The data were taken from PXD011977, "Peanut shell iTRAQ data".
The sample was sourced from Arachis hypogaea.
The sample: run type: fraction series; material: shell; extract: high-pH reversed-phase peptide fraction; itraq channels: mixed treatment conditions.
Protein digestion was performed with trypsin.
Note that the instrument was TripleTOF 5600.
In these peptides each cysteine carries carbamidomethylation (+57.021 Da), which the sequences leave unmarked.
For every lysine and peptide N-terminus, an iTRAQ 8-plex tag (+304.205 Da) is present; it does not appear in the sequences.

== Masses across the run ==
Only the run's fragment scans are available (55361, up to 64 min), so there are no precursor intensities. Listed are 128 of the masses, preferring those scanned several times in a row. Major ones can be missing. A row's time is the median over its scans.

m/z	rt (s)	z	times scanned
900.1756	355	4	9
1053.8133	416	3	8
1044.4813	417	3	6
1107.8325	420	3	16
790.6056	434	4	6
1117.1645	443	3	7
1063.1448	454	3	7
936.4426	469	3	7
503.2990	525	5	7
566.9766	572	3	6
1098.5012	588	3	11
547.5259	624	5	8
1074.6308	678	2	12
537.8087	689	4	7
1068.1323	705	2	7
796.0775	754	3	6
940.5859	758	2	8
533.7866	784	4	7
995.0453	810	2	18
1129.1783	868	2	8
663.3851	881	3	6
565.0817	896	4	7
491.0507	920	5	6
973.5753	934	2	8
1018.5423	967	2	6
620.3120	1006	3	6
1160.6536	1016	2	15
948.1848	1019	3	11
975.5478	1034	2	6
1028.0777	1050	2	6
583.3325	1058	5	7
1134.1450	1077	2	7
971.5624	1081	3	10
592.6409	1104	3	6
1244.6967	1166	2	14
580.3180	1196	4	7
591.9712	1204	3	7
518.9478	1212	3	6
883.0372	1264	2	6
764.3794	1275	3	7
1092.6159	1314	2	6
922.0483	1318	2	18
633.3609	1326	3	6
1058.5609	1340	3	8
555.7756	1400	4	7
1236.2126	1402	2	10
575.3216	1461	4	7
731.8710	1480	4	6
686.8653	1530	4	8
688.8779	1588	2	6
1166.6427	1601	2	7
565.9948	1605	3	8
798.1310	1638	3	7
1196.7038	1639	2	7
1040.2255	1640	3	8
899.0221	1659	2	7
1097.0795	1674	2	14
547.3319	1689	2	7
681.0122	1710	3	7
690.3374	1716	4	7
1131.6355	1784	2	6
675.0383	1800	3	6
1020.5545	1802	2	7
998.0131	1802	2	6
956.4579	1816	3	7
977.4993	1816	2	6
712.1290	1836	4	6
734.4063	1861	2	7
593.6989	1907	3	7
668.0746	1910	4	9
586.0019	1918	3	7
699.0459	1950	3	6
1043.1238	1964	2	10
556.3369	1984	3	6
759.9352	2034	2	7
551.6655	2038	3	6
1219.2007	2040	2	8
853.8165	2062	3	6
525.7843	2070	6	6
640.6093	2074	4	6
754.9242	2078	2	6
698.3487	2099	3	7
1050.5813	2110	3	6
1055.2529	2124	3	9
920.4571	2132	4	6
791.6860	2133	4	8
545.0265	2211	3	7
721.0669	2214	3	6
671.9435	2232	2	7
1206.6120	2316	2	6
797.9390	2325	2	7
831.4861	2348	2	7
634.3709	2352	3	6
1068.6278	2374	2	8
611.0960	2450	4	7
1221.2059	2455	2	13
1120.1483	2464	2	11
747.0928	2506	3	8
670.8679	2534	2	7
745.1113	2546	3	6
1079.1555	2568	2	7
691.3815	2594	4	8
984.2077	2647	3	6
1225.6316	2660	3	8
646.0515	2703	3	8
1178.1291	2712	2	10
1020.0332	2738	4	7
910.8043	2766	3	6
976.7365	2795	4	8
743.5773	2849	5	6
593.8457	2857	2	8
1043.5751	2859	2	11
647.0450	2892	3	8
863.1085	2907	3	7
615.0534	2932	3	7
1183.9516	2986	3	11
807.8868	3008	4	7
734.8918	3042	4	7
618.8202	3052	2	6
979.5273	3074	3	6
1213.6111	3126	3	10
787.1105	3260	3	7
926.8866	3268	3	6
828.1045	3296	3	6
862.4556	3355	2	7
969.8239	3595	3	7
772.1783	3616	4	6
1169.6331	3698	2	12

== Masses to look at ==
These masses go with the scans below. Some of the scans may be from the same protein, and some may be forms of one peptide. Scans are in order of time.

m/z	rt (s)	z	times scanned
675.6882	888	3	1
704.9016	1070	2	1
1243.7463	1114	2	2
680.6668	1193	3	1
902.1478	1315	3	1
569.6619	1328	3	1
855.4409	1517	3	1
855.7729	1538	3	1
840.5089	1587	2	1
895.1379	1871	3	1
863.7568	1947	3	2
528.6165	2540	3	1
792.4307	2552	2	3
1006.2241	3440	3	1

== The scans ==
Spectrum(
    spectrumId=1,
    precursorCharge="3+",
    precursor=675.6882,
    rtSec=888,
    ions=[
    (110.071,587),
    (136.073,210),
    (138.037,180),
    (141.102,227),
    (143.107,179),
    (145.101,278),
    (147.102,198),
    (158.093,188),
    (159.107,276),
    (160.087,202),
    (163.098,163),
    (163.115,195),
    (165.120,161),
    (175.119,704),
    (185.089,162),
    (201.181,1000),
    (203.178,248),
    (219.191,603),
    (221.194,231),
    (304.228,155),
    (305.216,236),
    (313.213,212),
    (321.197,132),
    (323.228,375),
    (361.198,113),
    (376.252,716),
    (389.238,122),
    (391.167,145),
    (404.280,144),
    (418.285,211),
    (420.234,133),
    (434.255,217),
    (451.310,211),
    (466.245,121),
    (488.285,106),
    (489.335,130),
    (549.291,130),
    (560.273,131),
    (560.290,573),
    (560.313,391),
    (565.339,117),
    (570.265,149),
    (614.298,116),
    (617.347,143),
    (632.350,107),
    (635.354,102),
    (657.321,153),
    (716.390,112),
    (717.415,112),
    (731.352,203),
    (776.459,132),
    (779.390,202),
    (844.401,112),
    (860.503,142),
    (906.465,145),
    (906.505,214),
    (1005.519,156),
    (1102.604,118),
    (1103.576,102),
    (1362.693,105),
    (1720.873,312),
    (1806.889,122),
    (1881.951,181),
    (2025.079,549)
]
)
ID: AIQSSDPSRFENLTR
Match confidence: 55%
Other possibilities: nothing close
From: Importin N-terminal domain-containing protein (Ahy_A04g017260, A0A445DAJ0), if the peptide is right
Marked peaks:
175.119 → y(1)
779.390 → y(6)
560.290 → y(9)^2
376.252 → b(1)
489.335 → b(2)
158.093 → y(1)-NH3
1005.519 → y(8)-NH3
2025.079 → precursor

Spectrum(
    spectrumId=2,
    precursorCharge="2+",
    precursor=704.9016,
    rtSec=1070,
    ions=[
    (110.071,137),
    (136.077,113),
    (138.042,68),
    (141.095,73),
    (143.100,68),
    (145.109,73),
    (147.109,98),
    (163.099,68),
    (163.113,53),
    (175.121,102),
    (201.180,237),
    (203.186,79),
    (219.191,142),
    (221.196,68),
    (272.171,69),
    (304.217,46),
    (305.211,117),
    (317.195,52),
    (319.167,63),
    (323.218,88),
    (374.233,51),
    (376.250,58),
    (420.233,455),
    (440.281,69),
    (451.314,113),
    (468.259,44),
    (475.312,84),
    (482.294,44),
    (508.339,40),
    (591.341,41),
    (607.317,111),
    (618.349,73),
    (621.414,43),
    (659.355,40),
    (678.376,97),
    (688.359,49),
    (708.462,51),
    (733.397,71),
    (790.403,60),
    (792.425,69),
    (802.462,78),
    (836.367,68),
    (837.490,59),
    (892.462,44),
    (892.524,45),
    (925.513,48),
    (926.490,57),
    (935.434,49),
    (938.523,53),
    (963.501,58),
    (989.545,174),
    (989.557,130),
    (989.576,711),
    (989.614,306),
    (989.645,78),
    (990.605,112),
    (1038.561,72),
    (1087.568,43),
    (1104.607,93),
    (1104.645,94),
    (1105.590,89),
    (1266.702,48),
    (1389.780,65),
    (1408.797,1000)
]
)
ID: DPTLAVVAYR
Match confidence: 95%
Other possibilities: nothing close
From: Clathrin heavy chain (Ahy_A07g031850, A0A445C5B9)
Marked peaks:
175.121 → y(1)
892.524 → y(8)
989.576 → y(9)
420.233 → b(1)
618.349 → b(3)
802.462 → b(5)
482.294 → int. PTLAV
136.077 → imm(Y)
305.211 → tag ion

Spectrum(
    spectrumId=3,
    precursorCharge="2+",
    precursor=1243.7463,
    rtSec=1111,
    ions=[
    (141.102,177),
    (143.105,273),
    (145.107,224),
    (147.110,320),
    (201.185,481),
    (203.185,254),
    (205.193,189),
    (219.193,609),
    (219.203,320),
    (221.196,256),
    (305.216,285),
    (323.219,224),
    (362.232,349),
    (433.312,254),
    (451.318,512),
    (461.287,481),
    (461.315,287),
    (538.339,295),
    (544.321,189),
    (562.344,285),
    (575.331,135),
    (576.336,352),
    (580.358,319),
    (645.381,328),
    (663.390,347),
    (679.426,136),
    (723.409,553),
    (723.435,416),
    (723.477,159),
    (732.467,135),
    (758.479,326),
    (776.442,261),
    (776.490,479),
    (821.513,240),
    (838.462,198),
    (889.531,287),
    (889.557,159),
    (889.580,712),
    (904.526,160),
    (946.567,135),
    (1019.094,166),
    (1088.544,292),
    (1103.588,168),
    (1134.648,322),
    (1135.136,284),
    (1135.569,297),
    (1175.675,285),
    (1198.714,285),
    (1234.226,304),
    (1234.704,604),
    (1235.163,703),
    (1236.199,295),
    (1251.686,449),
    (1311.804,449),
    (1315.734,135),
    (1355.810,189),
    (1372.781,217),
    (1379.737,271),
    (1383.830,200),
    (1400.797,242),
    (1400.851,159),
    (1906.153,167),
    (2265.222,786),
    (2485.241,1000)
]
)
ID: unknown

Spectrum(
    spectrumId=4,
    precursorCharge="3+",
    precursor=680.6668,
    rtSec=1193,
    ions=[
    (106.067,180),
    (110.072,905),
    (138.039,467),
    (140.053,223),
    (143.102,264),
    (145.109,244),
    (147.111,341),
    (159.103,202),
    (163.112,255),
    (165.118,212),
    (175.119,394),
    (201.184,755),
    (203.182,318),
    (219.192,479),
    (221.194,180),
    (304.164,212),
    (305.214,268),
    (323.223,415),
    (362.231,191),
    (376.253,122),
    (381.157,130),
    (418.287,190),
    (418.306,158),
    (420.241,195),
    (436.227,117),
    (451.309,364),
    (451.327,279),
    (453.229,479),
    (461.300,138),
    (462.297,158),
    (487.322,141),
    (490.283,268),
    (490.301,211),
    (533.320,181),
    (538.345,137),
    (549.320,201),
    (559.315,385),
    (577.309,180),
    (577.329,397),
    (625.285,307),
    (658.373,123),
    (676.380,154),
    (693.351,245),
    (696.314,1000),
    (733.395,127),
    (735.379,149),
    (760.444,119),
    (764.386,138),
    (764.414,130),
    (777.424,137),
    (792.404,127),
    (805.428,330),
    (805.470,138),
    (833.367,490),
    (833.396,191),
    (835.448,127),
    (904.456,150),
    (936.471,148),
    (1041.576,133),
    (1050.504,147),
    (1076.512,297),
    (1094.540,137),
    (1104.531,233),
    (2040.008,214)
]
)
ID: GQSVEMGTIHAGDFMR
Match confidence: 99%
Other possibilities: nothing close
From: TFIIB-type domain-containing protein (Ahy_A06g026804, A0A445CLT4)
Marked peaks:
175.119 → y(1)
453.229 → y(3)
625.285 → y(5)
696.314 → y(6)
833.367 → y(7)
1104.531 → y(10)
362.231 → b(1)
490.301 → b(2)
577.329 → b(3)
676.380 → b(4)
805.428 → b(5)
936.471 → b(6)
1094.540 → b(8)
559.315 → b(3)-H2O
658.373 → b(4)-H2O
462.297 → a(2)
549.320 → a(3)
2040.008 → precursor
110.072 → imm(H)
305.214 → tag ion

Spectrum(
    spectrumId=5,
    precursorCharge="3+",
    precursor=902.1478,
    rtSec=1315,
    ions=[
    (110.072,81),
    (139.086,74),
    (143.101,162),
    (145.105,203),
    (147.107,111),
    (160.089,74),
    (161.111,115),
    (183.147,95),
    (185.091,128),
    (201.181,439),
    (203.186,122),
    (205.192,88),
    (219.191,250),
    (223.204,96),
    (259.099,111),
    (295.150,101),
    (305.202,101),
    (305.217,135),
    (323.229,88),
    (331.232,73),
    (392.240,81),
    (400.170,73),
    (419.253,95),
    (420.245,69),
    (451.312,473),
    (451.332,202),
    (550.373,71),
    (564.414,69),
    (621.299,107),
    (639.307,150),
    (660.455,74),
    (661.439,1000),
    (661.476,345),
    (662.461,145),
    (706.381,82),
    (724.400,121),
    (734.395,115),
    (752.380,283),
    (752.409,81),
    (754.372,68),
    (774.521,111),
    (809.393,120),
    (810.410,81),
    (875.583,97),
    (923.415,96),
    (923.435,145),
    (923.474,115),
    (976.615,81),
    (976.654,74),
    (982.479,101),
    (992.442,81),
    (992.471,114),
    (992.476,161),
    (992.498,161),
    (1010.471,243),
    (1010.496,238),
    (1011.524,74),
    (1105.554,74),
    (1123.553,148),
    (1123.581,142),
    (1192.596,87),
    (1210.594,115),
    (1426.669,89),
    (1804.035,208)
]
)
ID: SCSIGNSISTDSSGATTIPLK
Match confidence: 99%
Other possibilities: nothing close
From: Phytocyanin domain-containing protein (Ahy_A07g033470, A0A445C9B0)
Marked peaks:
451.312 → y(1)
331.232 → y(3)^2
875.583 → y(5)
976.654 → y(6)
392.240 → b(1)
639.307 → b(3)
752.380 → b(4)
923.474 → b(6)
1010.496 → b(7)
1123.581 → b(8)
1210.594 → b(9)
1426.669 → b(11)
621.299 → b(3)-H2O
734.395 → b(4)-H2O
992.476 → b(7)-H2O
1105.554 → b(8)-H2O
1192.596 → b(9)-H2O
724.400 → a(4)

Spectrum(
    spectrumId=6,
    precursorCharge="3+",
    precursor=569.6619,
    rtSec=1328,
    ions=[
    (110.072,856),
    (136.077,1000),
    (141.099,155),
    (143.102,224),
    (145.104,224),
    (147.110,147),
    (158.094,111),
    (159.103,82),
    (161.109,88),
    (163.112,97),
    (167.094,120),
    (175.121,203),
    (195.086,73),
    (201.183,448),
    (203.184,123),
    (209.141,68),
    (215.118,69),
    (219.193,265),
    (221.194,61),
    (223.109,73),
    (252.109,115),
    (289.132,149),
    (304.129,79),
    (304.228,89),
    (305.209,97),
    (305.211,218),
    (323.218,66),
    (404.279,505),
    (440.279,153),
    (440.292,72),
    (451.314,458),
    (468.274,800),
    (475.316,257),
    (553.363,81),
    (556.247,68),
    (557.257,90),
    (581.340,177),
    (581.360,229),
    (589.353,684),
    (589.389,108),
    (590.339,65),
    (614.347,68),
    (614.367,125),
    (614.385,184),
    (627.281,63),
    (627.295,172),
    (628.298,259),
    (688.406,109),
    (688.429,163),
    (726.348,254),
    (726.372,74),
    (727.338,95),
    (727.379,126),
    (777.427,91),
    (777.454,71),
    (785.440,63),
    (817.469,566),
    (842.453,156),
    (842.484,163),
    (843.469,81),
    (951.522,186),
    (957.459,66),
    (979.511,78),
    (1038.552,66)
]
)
ID: VANVELYYK
Match confidence: 98%
Other possibilities: nothing close
From: Clathrin heavy chain (Ahy_A07g031850, A0A445C5B9)
Marked peaks:
451.314 → y(1)
614.385 → y(2)
777.454 → y(3)
404.279 → b(1)
475.316 → b(2)
589.353 → b(3)
688.429 → b(4)
817.469 → b(5)
136.077 → imm(Y)
305.211 → tag ion

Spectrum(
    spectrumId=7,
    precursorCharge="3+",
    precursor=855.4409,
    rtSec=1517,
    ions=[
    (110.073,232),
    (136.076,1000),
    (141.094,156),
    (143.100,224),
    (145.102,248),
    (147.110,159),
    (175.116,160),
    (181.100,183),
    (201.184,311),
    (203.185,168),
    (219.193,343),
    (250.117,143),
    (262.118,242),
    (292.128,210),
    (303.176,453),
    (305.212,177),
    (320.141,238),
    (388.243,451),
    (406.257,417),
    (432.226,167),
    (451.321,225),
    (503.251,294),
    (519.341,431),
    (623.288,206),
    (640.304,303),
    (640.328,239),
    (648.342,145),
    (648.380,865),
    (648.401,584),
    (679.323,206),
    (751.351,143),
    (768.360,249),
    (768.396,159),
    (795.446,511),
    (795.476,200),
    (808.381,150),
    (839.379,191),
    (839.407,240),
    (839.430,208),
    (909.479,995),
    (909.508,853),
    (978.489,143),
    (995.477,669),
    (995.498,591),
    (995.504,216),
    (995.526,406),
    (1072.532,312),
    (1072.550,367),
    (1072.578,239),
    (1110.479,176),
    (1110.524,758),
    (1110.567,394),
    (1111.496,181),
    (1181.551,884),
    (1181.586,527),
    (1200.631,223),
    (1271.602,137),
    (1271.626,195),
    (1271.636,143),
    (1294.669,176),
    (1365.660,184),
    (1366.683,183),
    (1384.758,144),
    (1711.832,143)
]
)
ID: TLEFNYQALANGVAQHAEQR
Match confidence: 99%
Other possibilities: nothing close
From: Importin N-terminal domain-containing protein (Ahy_A04g017260, A0A445DAJ0)
Marked peaks:
175.116 → y(1)
303.176 → y(2)
432.226 → y(3)
503.251 → y(4)
640.328 → y(5)
768.360 → y(6)
839.407 → y(7)
995.504 → y(9)
406.257 → b(1)
519.341 → b(2)
648.380 → b(3)
795.446 → b(4)
909.508 → b(5)
1072.550 → b(6)
1200.631 → b(7)
1271.636 → b(8)
1384.758 → b(9)
623.288 → y(5)-NH3
751.351 → y(6)-NH3
978.489 → y(9)-NH3
110.073 → imm(H)
136.076 → imm(Y)
305.212 → tag ion

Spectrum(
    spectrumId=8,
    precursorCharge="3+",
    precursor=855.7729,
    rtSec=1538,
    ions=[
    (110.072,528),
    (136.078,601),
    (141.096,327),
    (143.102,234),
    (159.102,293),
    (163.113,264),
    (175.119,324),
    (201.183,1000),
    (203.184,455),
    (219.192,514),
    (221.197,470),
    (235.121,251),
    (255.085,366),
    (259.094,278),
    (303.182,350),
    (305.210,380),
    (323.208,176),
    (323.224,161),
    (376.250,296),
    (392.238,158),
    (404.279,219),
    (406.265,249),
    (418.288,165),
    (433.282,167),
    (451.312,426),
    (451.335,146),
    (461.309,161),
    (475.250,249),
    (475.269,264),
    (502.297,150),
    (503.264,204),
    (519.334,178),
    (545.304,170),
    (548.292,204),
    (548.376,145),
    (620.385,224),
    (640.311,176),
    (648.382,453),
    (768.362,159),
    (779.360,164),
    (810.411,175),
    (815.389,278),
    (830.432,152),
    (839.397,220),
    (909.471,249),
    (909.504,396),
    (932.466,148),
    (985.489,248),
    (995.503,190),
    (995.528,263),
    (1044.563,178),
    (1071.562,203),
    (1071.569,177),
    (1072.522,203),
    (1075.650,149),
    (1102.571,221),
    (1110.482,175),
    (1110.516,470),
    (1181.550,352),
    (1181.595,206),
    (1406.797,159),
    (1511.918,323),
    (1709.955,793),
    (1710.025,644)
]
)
Against scan 7, this peptide measures about 1.00 Da heavier. Shared peaks include that scan's b(3), b(5), y(1), y(2), y(4), y(6), y(7) and y(9).
ID: TLEFNYQALAN[Deamidated]GVAQHAEQR
Match confidence: 98%
Other possibilities: nothing close
From: Importin N-terminal domain-containing protein (Ahy_A04g017260, A0A445DAJ0)
Marked peaks:
175.119 → y(1)
303.182 → y(2)
503.264 → y(4)
640.311 → y(5)
768.362 → y(6)
839.397 → y(7)
995.503 → y(9)
1110.516 → y(10)
1181.550 → y(11)
406.265 → b(1)
648.382 → b(3)
909.504 → b(5)
620.385 → a(3)
110.072 → imm(H)
136.078 → imm(Y)
305.210 → tag ion

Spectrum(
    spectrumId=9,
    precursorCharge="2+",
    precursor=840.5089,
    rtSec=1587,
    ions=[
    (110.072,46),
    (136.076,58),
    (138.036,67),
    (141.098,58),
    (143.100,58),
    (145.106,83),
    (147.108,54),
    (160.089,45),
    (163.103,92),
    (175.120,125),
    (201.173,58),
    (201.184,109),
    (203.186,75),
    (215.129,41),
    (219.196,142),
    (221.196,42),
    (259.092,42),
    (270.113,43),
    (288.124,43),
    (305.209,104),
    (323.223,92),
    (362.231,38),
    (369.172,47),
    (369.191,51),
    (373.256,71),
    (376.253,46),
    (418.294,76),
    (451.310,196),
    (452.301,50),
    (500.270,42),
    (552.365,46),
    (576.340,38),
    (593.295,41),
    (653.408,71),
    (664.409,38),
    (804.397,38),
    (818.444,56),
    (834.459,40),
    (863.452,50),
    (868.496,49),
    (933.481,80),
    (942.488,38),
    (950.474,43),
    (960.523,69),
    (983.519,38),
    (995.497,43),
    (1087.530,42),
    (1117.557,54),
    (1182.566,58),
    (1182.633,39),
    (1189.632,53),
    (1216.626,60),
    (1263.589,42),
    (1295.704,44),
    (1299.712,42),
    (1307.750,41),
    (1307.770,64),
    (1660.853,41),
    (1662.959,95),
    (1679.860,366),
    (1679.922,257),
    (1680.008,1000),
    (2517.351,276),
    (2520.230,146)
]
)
ID: unknown

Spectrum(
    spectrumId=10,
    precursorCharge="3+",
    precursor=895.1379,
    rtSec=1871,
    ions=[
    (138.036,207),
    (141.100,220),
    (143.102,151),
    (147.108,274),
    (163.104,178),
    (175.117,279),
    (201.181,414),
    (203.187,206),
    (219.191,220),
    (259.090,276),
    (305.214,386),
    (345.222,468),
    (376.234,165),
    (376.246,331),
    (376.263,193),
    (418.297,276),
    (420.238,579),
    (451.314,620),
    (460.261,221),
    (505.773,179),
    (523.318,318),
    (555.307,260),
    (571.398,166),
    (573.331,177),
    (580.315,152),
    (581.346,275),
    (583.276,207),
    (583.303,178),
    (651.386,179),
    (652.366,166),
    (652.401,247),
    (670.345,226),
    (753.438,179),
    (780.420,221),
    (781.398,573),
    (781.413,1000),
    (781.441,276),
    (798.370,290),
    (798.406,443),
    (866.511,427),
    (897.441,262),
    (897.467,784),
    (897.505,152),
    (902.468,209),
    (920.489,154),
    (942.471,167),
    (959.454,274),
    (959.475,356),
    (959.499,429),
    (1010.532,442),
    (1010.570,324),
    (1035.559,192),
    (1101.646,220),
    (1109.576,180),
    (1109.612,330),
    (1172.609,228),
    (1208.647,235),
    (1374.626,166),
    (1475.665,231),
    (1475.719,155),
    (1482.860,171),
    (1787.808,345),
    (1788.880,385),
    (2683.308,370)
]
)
ID: DYSQVLVVTSDNVGSNQIN[Deamidated]GIR
Match confidence: 98%
Other possibilities: nothing close
From: 60S ribosomal protein L10P insertion domain-containing protein (Ahy_B06g084234, A0A444YRE4)
Marked peaks:
175.117 → y(1)
345.222 → y(3)
573.331 → y(5)
902.468 → y(8)
959.499 → y(9)
1172.609 → y(11)
1475.719 → y(14)
420.238 → b(1)
583.303 → b(2)
670.345 → b(3)
798.406 → b(4)
897.467 → b(5)
1010.532 → b(6)
1109.612 → b(7)
942.471 → y(9)-NH3
555.307 → a(2)
305.214 → tag ion

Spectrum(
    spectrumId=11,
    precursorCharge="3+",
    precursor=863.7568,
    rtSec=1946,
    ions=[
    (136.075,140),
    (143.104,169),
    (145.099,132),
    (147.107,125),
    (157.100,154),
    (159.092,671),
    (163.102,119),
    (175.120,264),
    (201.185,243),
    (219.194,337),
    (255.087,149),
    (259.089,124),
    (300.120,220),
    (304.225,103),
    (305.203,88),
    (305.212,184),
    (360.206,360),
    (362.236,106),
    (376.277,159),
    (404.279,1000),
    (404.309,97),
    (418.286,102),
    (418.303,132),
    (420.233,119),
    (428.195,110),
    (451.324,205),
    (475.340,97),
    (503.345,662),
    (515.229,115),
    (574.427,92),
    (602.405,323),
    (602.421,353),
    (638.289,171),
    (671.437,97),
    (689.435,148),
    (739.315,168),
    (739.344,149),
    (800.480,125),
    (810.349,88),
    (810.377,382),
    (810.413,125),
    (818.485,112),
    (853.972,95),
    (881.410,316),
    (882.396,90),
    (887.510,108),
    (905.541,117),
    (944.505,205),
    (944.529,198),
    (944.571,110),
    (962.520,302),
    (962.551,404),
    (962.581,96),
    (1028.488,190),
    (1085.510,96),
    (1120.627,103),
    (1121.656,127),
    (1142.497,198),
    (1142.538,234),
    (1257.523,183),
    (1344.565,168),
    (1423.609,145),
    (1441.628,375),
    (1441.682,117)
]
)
ID: VVVSESGWPSDGGFAATYDNAR
Match confidence: 99%
Other possibilities: nothing close
From: glucan endo-1,3-beta-D-glucosidase (Ahy_Scaffold6g108127, A0A444WPE0)
Marked peaks:
175.120 → y(1)
360.206 → y(3)
638.289 → y(5)
739.344 → y(6)
810.377 → y(7)
881.410 → y(8)
1028.488 → y(9)
1085.510 → y(10)
1142.538 → y(11)
1344.565 → y(13)
1441.628 → y(14)
404.279 → b(1)
503.345 → b(2)
602.421 → b(3)
818.485 → b(5)
905.541 → b(6)
962.551 → b(7)
1423.609 → y(14)-H2O
671.437 → b(4)-H2O
800.480 → b(5)-H2O
887.510 → b(6)-H2O
944.529 → b(7)-H2O
574.427 → a(3)
300.120 → int. PSD
428.195 → int. SGWP
136.075 → imm(Y)
159.092 → imm(W)
305.212 → tag ion

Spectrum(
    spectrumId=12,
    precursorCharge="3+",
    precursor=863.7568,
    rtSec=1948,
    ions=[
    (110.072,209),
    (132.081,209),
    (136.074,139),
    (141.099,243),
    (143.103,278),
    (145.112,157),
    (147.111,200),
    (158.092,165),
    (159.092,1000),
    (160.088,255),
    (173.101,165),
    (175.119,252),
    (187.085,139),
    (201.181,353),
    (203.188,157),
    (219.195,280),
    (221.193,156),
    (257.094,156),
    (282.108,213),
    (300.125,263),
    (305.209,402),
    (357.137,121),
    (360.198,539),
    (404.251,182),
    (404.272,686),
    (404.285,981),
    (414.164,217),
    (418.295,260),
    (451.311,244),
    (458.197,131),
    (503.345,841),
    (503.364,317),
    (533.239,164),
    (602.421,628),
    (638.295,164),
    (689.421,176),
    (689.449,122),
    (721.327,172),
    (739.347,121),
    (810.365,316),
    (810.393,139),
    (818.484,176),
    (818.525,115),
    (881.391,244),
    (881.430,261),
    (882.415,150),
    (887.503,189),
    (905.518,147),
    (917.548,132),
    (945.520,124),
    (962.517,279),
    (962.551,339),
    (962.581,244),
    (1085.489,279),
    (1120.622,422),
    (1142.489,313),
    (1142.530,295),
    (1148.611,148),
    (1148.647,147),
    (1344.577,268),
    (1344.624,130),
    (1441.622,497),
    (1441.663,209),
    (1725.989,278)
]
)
The same precursor as scan 11 and at about the same time. Recurring here: scan 11's y(3), y(5), y(6), y(7), y(10), y(11), y(13) and y(14).
ID: VVVSESGWPSDGGFAATYDNAR
Match confidence: 99%
Other possibilities: nothing close
From: glucan endo-1,3-beta-D-glucosidase (Ahy_Scaffold6g108127, A0A444WPE0)
Marked peaks:
175.119 → y(1)
360.198 → y(3)
638.295 → y(5)
739.347 → y(6)
810.365 → y(7)
1085.489 → y(10)
1142.530 → y(11)
1344.577 → y(13)
1441.622 → y(14)
721.327 → y(14)^2
404.285 → b(1)
503.345 → b(2)
602.421 → b(3)
689.449 → b(4)
818.484 → b(5)
905.518 → b(6)
962.551 → b(7)
1148.611 → b(8)
158.092 → y(1)-NH3
458.197 → y(4)-NH3
887.503 → b(6)-H2O
1120.622 → a(8)
357.137 → int. PSDG
414.164 → int. PSDGG
136.074 → imm(Y)
159.092 → imm(W)
305.209 → tag ion

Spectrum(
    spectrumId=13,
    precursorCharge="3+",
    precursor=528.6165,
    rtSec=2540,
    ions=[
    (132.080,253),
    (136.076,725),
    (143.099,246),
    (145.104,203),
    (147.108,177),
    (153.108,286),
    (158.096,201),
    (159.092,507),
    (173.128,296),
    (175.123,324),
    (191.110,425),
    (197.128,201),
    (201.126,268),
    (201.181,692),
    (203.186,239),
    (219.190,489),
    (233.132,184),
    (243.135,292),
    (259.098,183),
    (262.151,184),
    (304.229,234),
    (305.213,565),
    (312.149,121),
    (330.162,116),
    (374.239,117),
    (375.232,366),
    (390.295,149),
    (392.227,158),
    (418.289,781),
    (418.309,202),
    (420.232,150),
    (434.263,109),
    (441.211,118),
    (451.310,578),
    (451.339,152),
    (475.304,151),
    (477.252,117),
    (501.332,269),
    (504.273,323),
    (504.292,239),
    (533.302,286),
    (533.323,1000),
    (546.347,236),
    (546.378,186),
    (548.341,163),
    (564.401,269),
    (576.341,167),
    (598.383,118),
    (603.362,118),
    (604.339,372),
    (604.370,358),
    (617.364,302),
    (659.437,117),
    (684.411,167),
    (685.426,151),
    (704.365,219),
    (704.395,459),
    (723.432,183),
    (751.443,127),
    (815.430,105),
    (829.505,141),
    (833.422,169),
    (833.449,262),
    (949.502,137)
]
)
ID: LN[Deamidated]AFESLELSR
Match confidence: 99%
Other possibilities: nothing close
From: Clathrin heavy chain (Ahy_A07g031850, A0A445C5B9)
Marked peaks:
262.151 → y(2)
375.232 → y(3)
504.273 → y(4)
617.364 → y(5)
704.395 → y(6)
833.449 → y(7)
418.289 → b(1)
533.323 → b(2)
604.370 → b(3)
751.443 → b(4)
158.096 → y(1)-NH3
815.430 → y(7)-H2O
949.502 → b(6)-H2O
390.295 → a(1)
723.432 → a(4)
305.213 → tag ion

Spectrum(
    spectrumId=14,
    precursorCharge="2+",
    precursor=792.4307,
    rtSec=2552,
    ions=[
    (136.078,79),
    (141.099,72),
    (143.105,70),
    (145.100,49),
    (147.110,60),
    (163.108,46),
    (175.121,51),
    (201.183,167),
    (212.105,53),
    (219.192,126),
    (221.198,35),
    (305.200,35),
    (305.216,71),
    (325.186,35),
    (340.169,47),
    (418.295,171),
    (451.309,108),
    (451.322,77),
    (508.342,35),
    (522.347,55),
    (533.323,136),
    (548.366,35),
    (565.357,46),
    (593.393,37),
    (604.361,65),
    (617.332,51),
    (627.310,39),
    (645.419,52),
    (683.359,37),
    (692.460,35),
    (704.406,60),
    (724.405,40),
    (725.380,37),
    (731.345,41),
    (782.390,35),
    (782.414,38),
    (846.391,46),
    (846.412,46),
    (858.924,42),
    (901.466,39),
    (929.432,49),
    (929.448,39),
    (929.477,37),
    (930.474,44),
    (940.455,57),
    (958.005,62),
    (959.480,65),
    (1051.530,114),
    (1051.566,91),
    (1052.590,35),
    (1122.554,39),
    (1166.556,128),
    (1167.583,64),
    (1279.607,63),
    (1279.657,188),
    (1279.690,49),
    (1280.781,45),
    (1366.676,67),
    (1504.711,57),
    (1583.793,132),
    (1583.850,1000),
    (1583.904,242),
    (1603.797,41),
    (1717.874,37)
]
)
Same neutral mass as scan 13, in a different charge state and at about the same time. Recurring here: that scan's b(1), b(2), b(3) and y(6).
ID: LN[Deamidated]AFESLELSR
Match confidence: 60%
Other possibilities: nothing close
From: Clathrin heavy chain (Ahy_A07g031850, A0A445C5B9), if the peptide is right
Marked peaks:
175.121 → y(1)
704.406 → y(6)
1051.530 → y(9)
1166.556 → y(10)
418.295 → b(1)
533.323 → b(2)
604.361 → b(3)
1583.850 → precursor

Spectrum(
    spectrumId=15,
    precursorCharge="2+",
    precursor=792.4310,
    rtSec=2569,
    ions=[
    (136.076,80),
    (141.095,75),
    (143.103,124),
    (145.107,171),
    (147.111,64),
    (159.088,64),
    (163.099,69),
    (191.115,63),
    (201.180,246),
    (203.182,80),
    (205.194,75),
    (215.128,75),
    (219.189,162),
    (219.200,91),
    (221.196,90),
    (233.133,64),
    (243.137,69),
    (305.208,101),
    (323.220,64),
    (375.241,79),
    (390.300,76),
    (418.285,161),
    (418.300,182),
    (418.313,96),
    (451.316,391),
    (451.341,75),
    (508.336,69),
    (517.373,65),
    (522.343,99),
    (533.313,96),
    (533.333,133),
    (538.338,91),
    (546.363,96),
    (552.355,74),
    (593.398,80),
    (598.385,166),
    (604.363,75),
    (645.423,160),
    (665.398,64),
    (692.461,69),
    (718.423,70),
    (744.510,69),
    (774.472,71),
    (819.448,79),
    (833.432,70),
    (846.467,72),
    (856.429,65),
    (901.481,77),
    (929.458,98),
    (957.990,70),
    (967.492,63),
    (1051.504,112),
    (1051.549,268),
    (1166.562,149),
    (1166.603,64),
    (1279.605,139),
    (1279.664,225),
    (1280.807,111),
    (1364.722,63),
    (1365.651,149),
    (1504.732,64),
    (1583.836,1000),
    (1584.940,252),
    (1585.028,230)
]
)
The same neutral mass as scan 13, at another charge and at about the same time. Recurring here: scan 13's b(1), b(2), b(3), y(3) and y(7).
ID: LN[Deamidated]AFESLELSR
Match confidence: 70%
Other possibilities: nothing close
From: Clathrin heavy chain (Ahy_A07g031850, A0A445C5B9), if the peptide is right
Marked peaks:
375.241 → y(3)
833.432 → y(7)
1051.549 → y(9)
1166.562 → y(10)
418.300 → b(1)
533.333 → b(2)
604.363 → b(3)
967.492 → b(6)
390.300 → a(1)

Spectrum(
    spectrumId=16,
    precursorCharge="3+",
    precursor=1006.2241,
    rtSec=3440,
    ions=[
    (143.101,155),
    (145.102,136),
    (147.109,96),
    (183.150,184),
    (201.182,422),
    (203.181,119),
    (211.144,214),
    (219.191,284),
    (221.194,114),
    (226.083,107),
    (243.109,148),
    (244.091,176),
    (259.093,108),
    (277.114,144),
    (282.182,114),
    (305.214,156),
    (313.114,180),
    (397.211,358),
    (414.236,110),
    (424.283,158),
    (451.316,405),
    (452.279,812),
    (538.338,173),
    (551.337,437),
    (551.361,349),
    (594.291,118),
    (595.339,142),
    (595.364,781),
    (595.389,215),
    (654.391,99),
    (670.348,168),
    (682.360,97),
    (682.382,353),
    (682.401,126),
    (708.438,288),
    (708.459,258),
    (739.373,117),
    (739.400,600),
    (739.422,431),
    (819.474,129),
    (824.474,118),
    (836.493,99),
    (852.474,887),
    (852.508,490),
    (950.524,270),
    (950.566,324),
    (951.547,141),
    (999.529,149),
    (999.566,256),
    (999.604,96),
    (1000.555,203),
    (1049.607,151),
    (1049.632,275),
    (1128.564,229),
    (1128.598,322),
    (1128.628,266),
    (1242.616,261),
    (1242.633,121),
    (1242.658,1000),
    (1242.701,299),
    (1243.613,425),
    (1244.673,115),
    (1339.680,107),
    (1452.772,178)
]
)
ID: no confident match

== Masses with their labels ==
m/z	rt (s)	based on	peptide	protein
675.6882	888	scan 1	AIQSSDPSRFENLTR (uncertain)	Importin N-terminal domain-containing protein (A0A445DAJ0), if the peptide is right
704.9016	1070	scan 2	DPTLAVVAYR	Clathrin heavy chain (A0A445C5B9)
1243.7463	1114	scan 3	unassigned	-
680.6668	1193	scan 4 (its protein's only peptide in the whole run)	GQSVEMGTIHAGDFMR	TFIIB-type domain-containing protein (A0A445CLT4) (rests on one peptide)
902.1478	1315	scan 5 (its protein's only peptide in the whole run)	SCSIGNSISTDSSGATTIPLK	Phytocyanin domain-containing protein (A0A445C9B0) (rests on one peptide)
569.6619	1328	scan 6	VANVELYYK	Clathrin heavy chain (A0A445C5B9)
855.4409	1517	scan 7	TLEFNYQALANGVAQHAEQR	Importin N-terminal domain-containing protein (A0A445DAJ0)
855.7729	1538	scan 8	TLEFNYQALAN[Deamidated]GVAQHAEQR	Importin N-terminal domain-containing protein (A0A445DAJ0)
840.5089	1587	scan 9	unassigned	-
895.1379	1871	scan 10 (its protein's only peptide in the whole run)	DYSQVLVVTSDNVGSNQIN[Deamidated]GIR	60S ribosomal protein L10P insertion domain-containing protein (A0A444YRE4) (rests on one peptide)
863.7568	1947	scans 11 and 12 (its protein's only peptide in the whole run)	VVVSESGWPSDGGFAATYDNAR	glucan endo-1,3-beta-D-glucosidase (A0A444WPE0) (rests on one peptide)
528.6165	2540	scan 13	LN[Deamidated]AFESLELSR	Clathrin heavy chain (A0A445C5B9)
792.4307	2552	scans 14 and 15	LN[Deamidated]AFESLELSR (uncertain)	Clathrin heavy chain (A0A445C5B9), if the peptide is right
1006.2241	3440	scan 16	unassigned	-

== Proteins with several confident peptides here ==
- Scans 2, 6 and 13: 3 peptides of Clathrin heavy chain (Ahy_A07g031850, A0A445C5B9). These scans cover residues 440-450, 927-936 and 1412-1420 of its 1708 residues. Scans 14 and 15 may belong here too.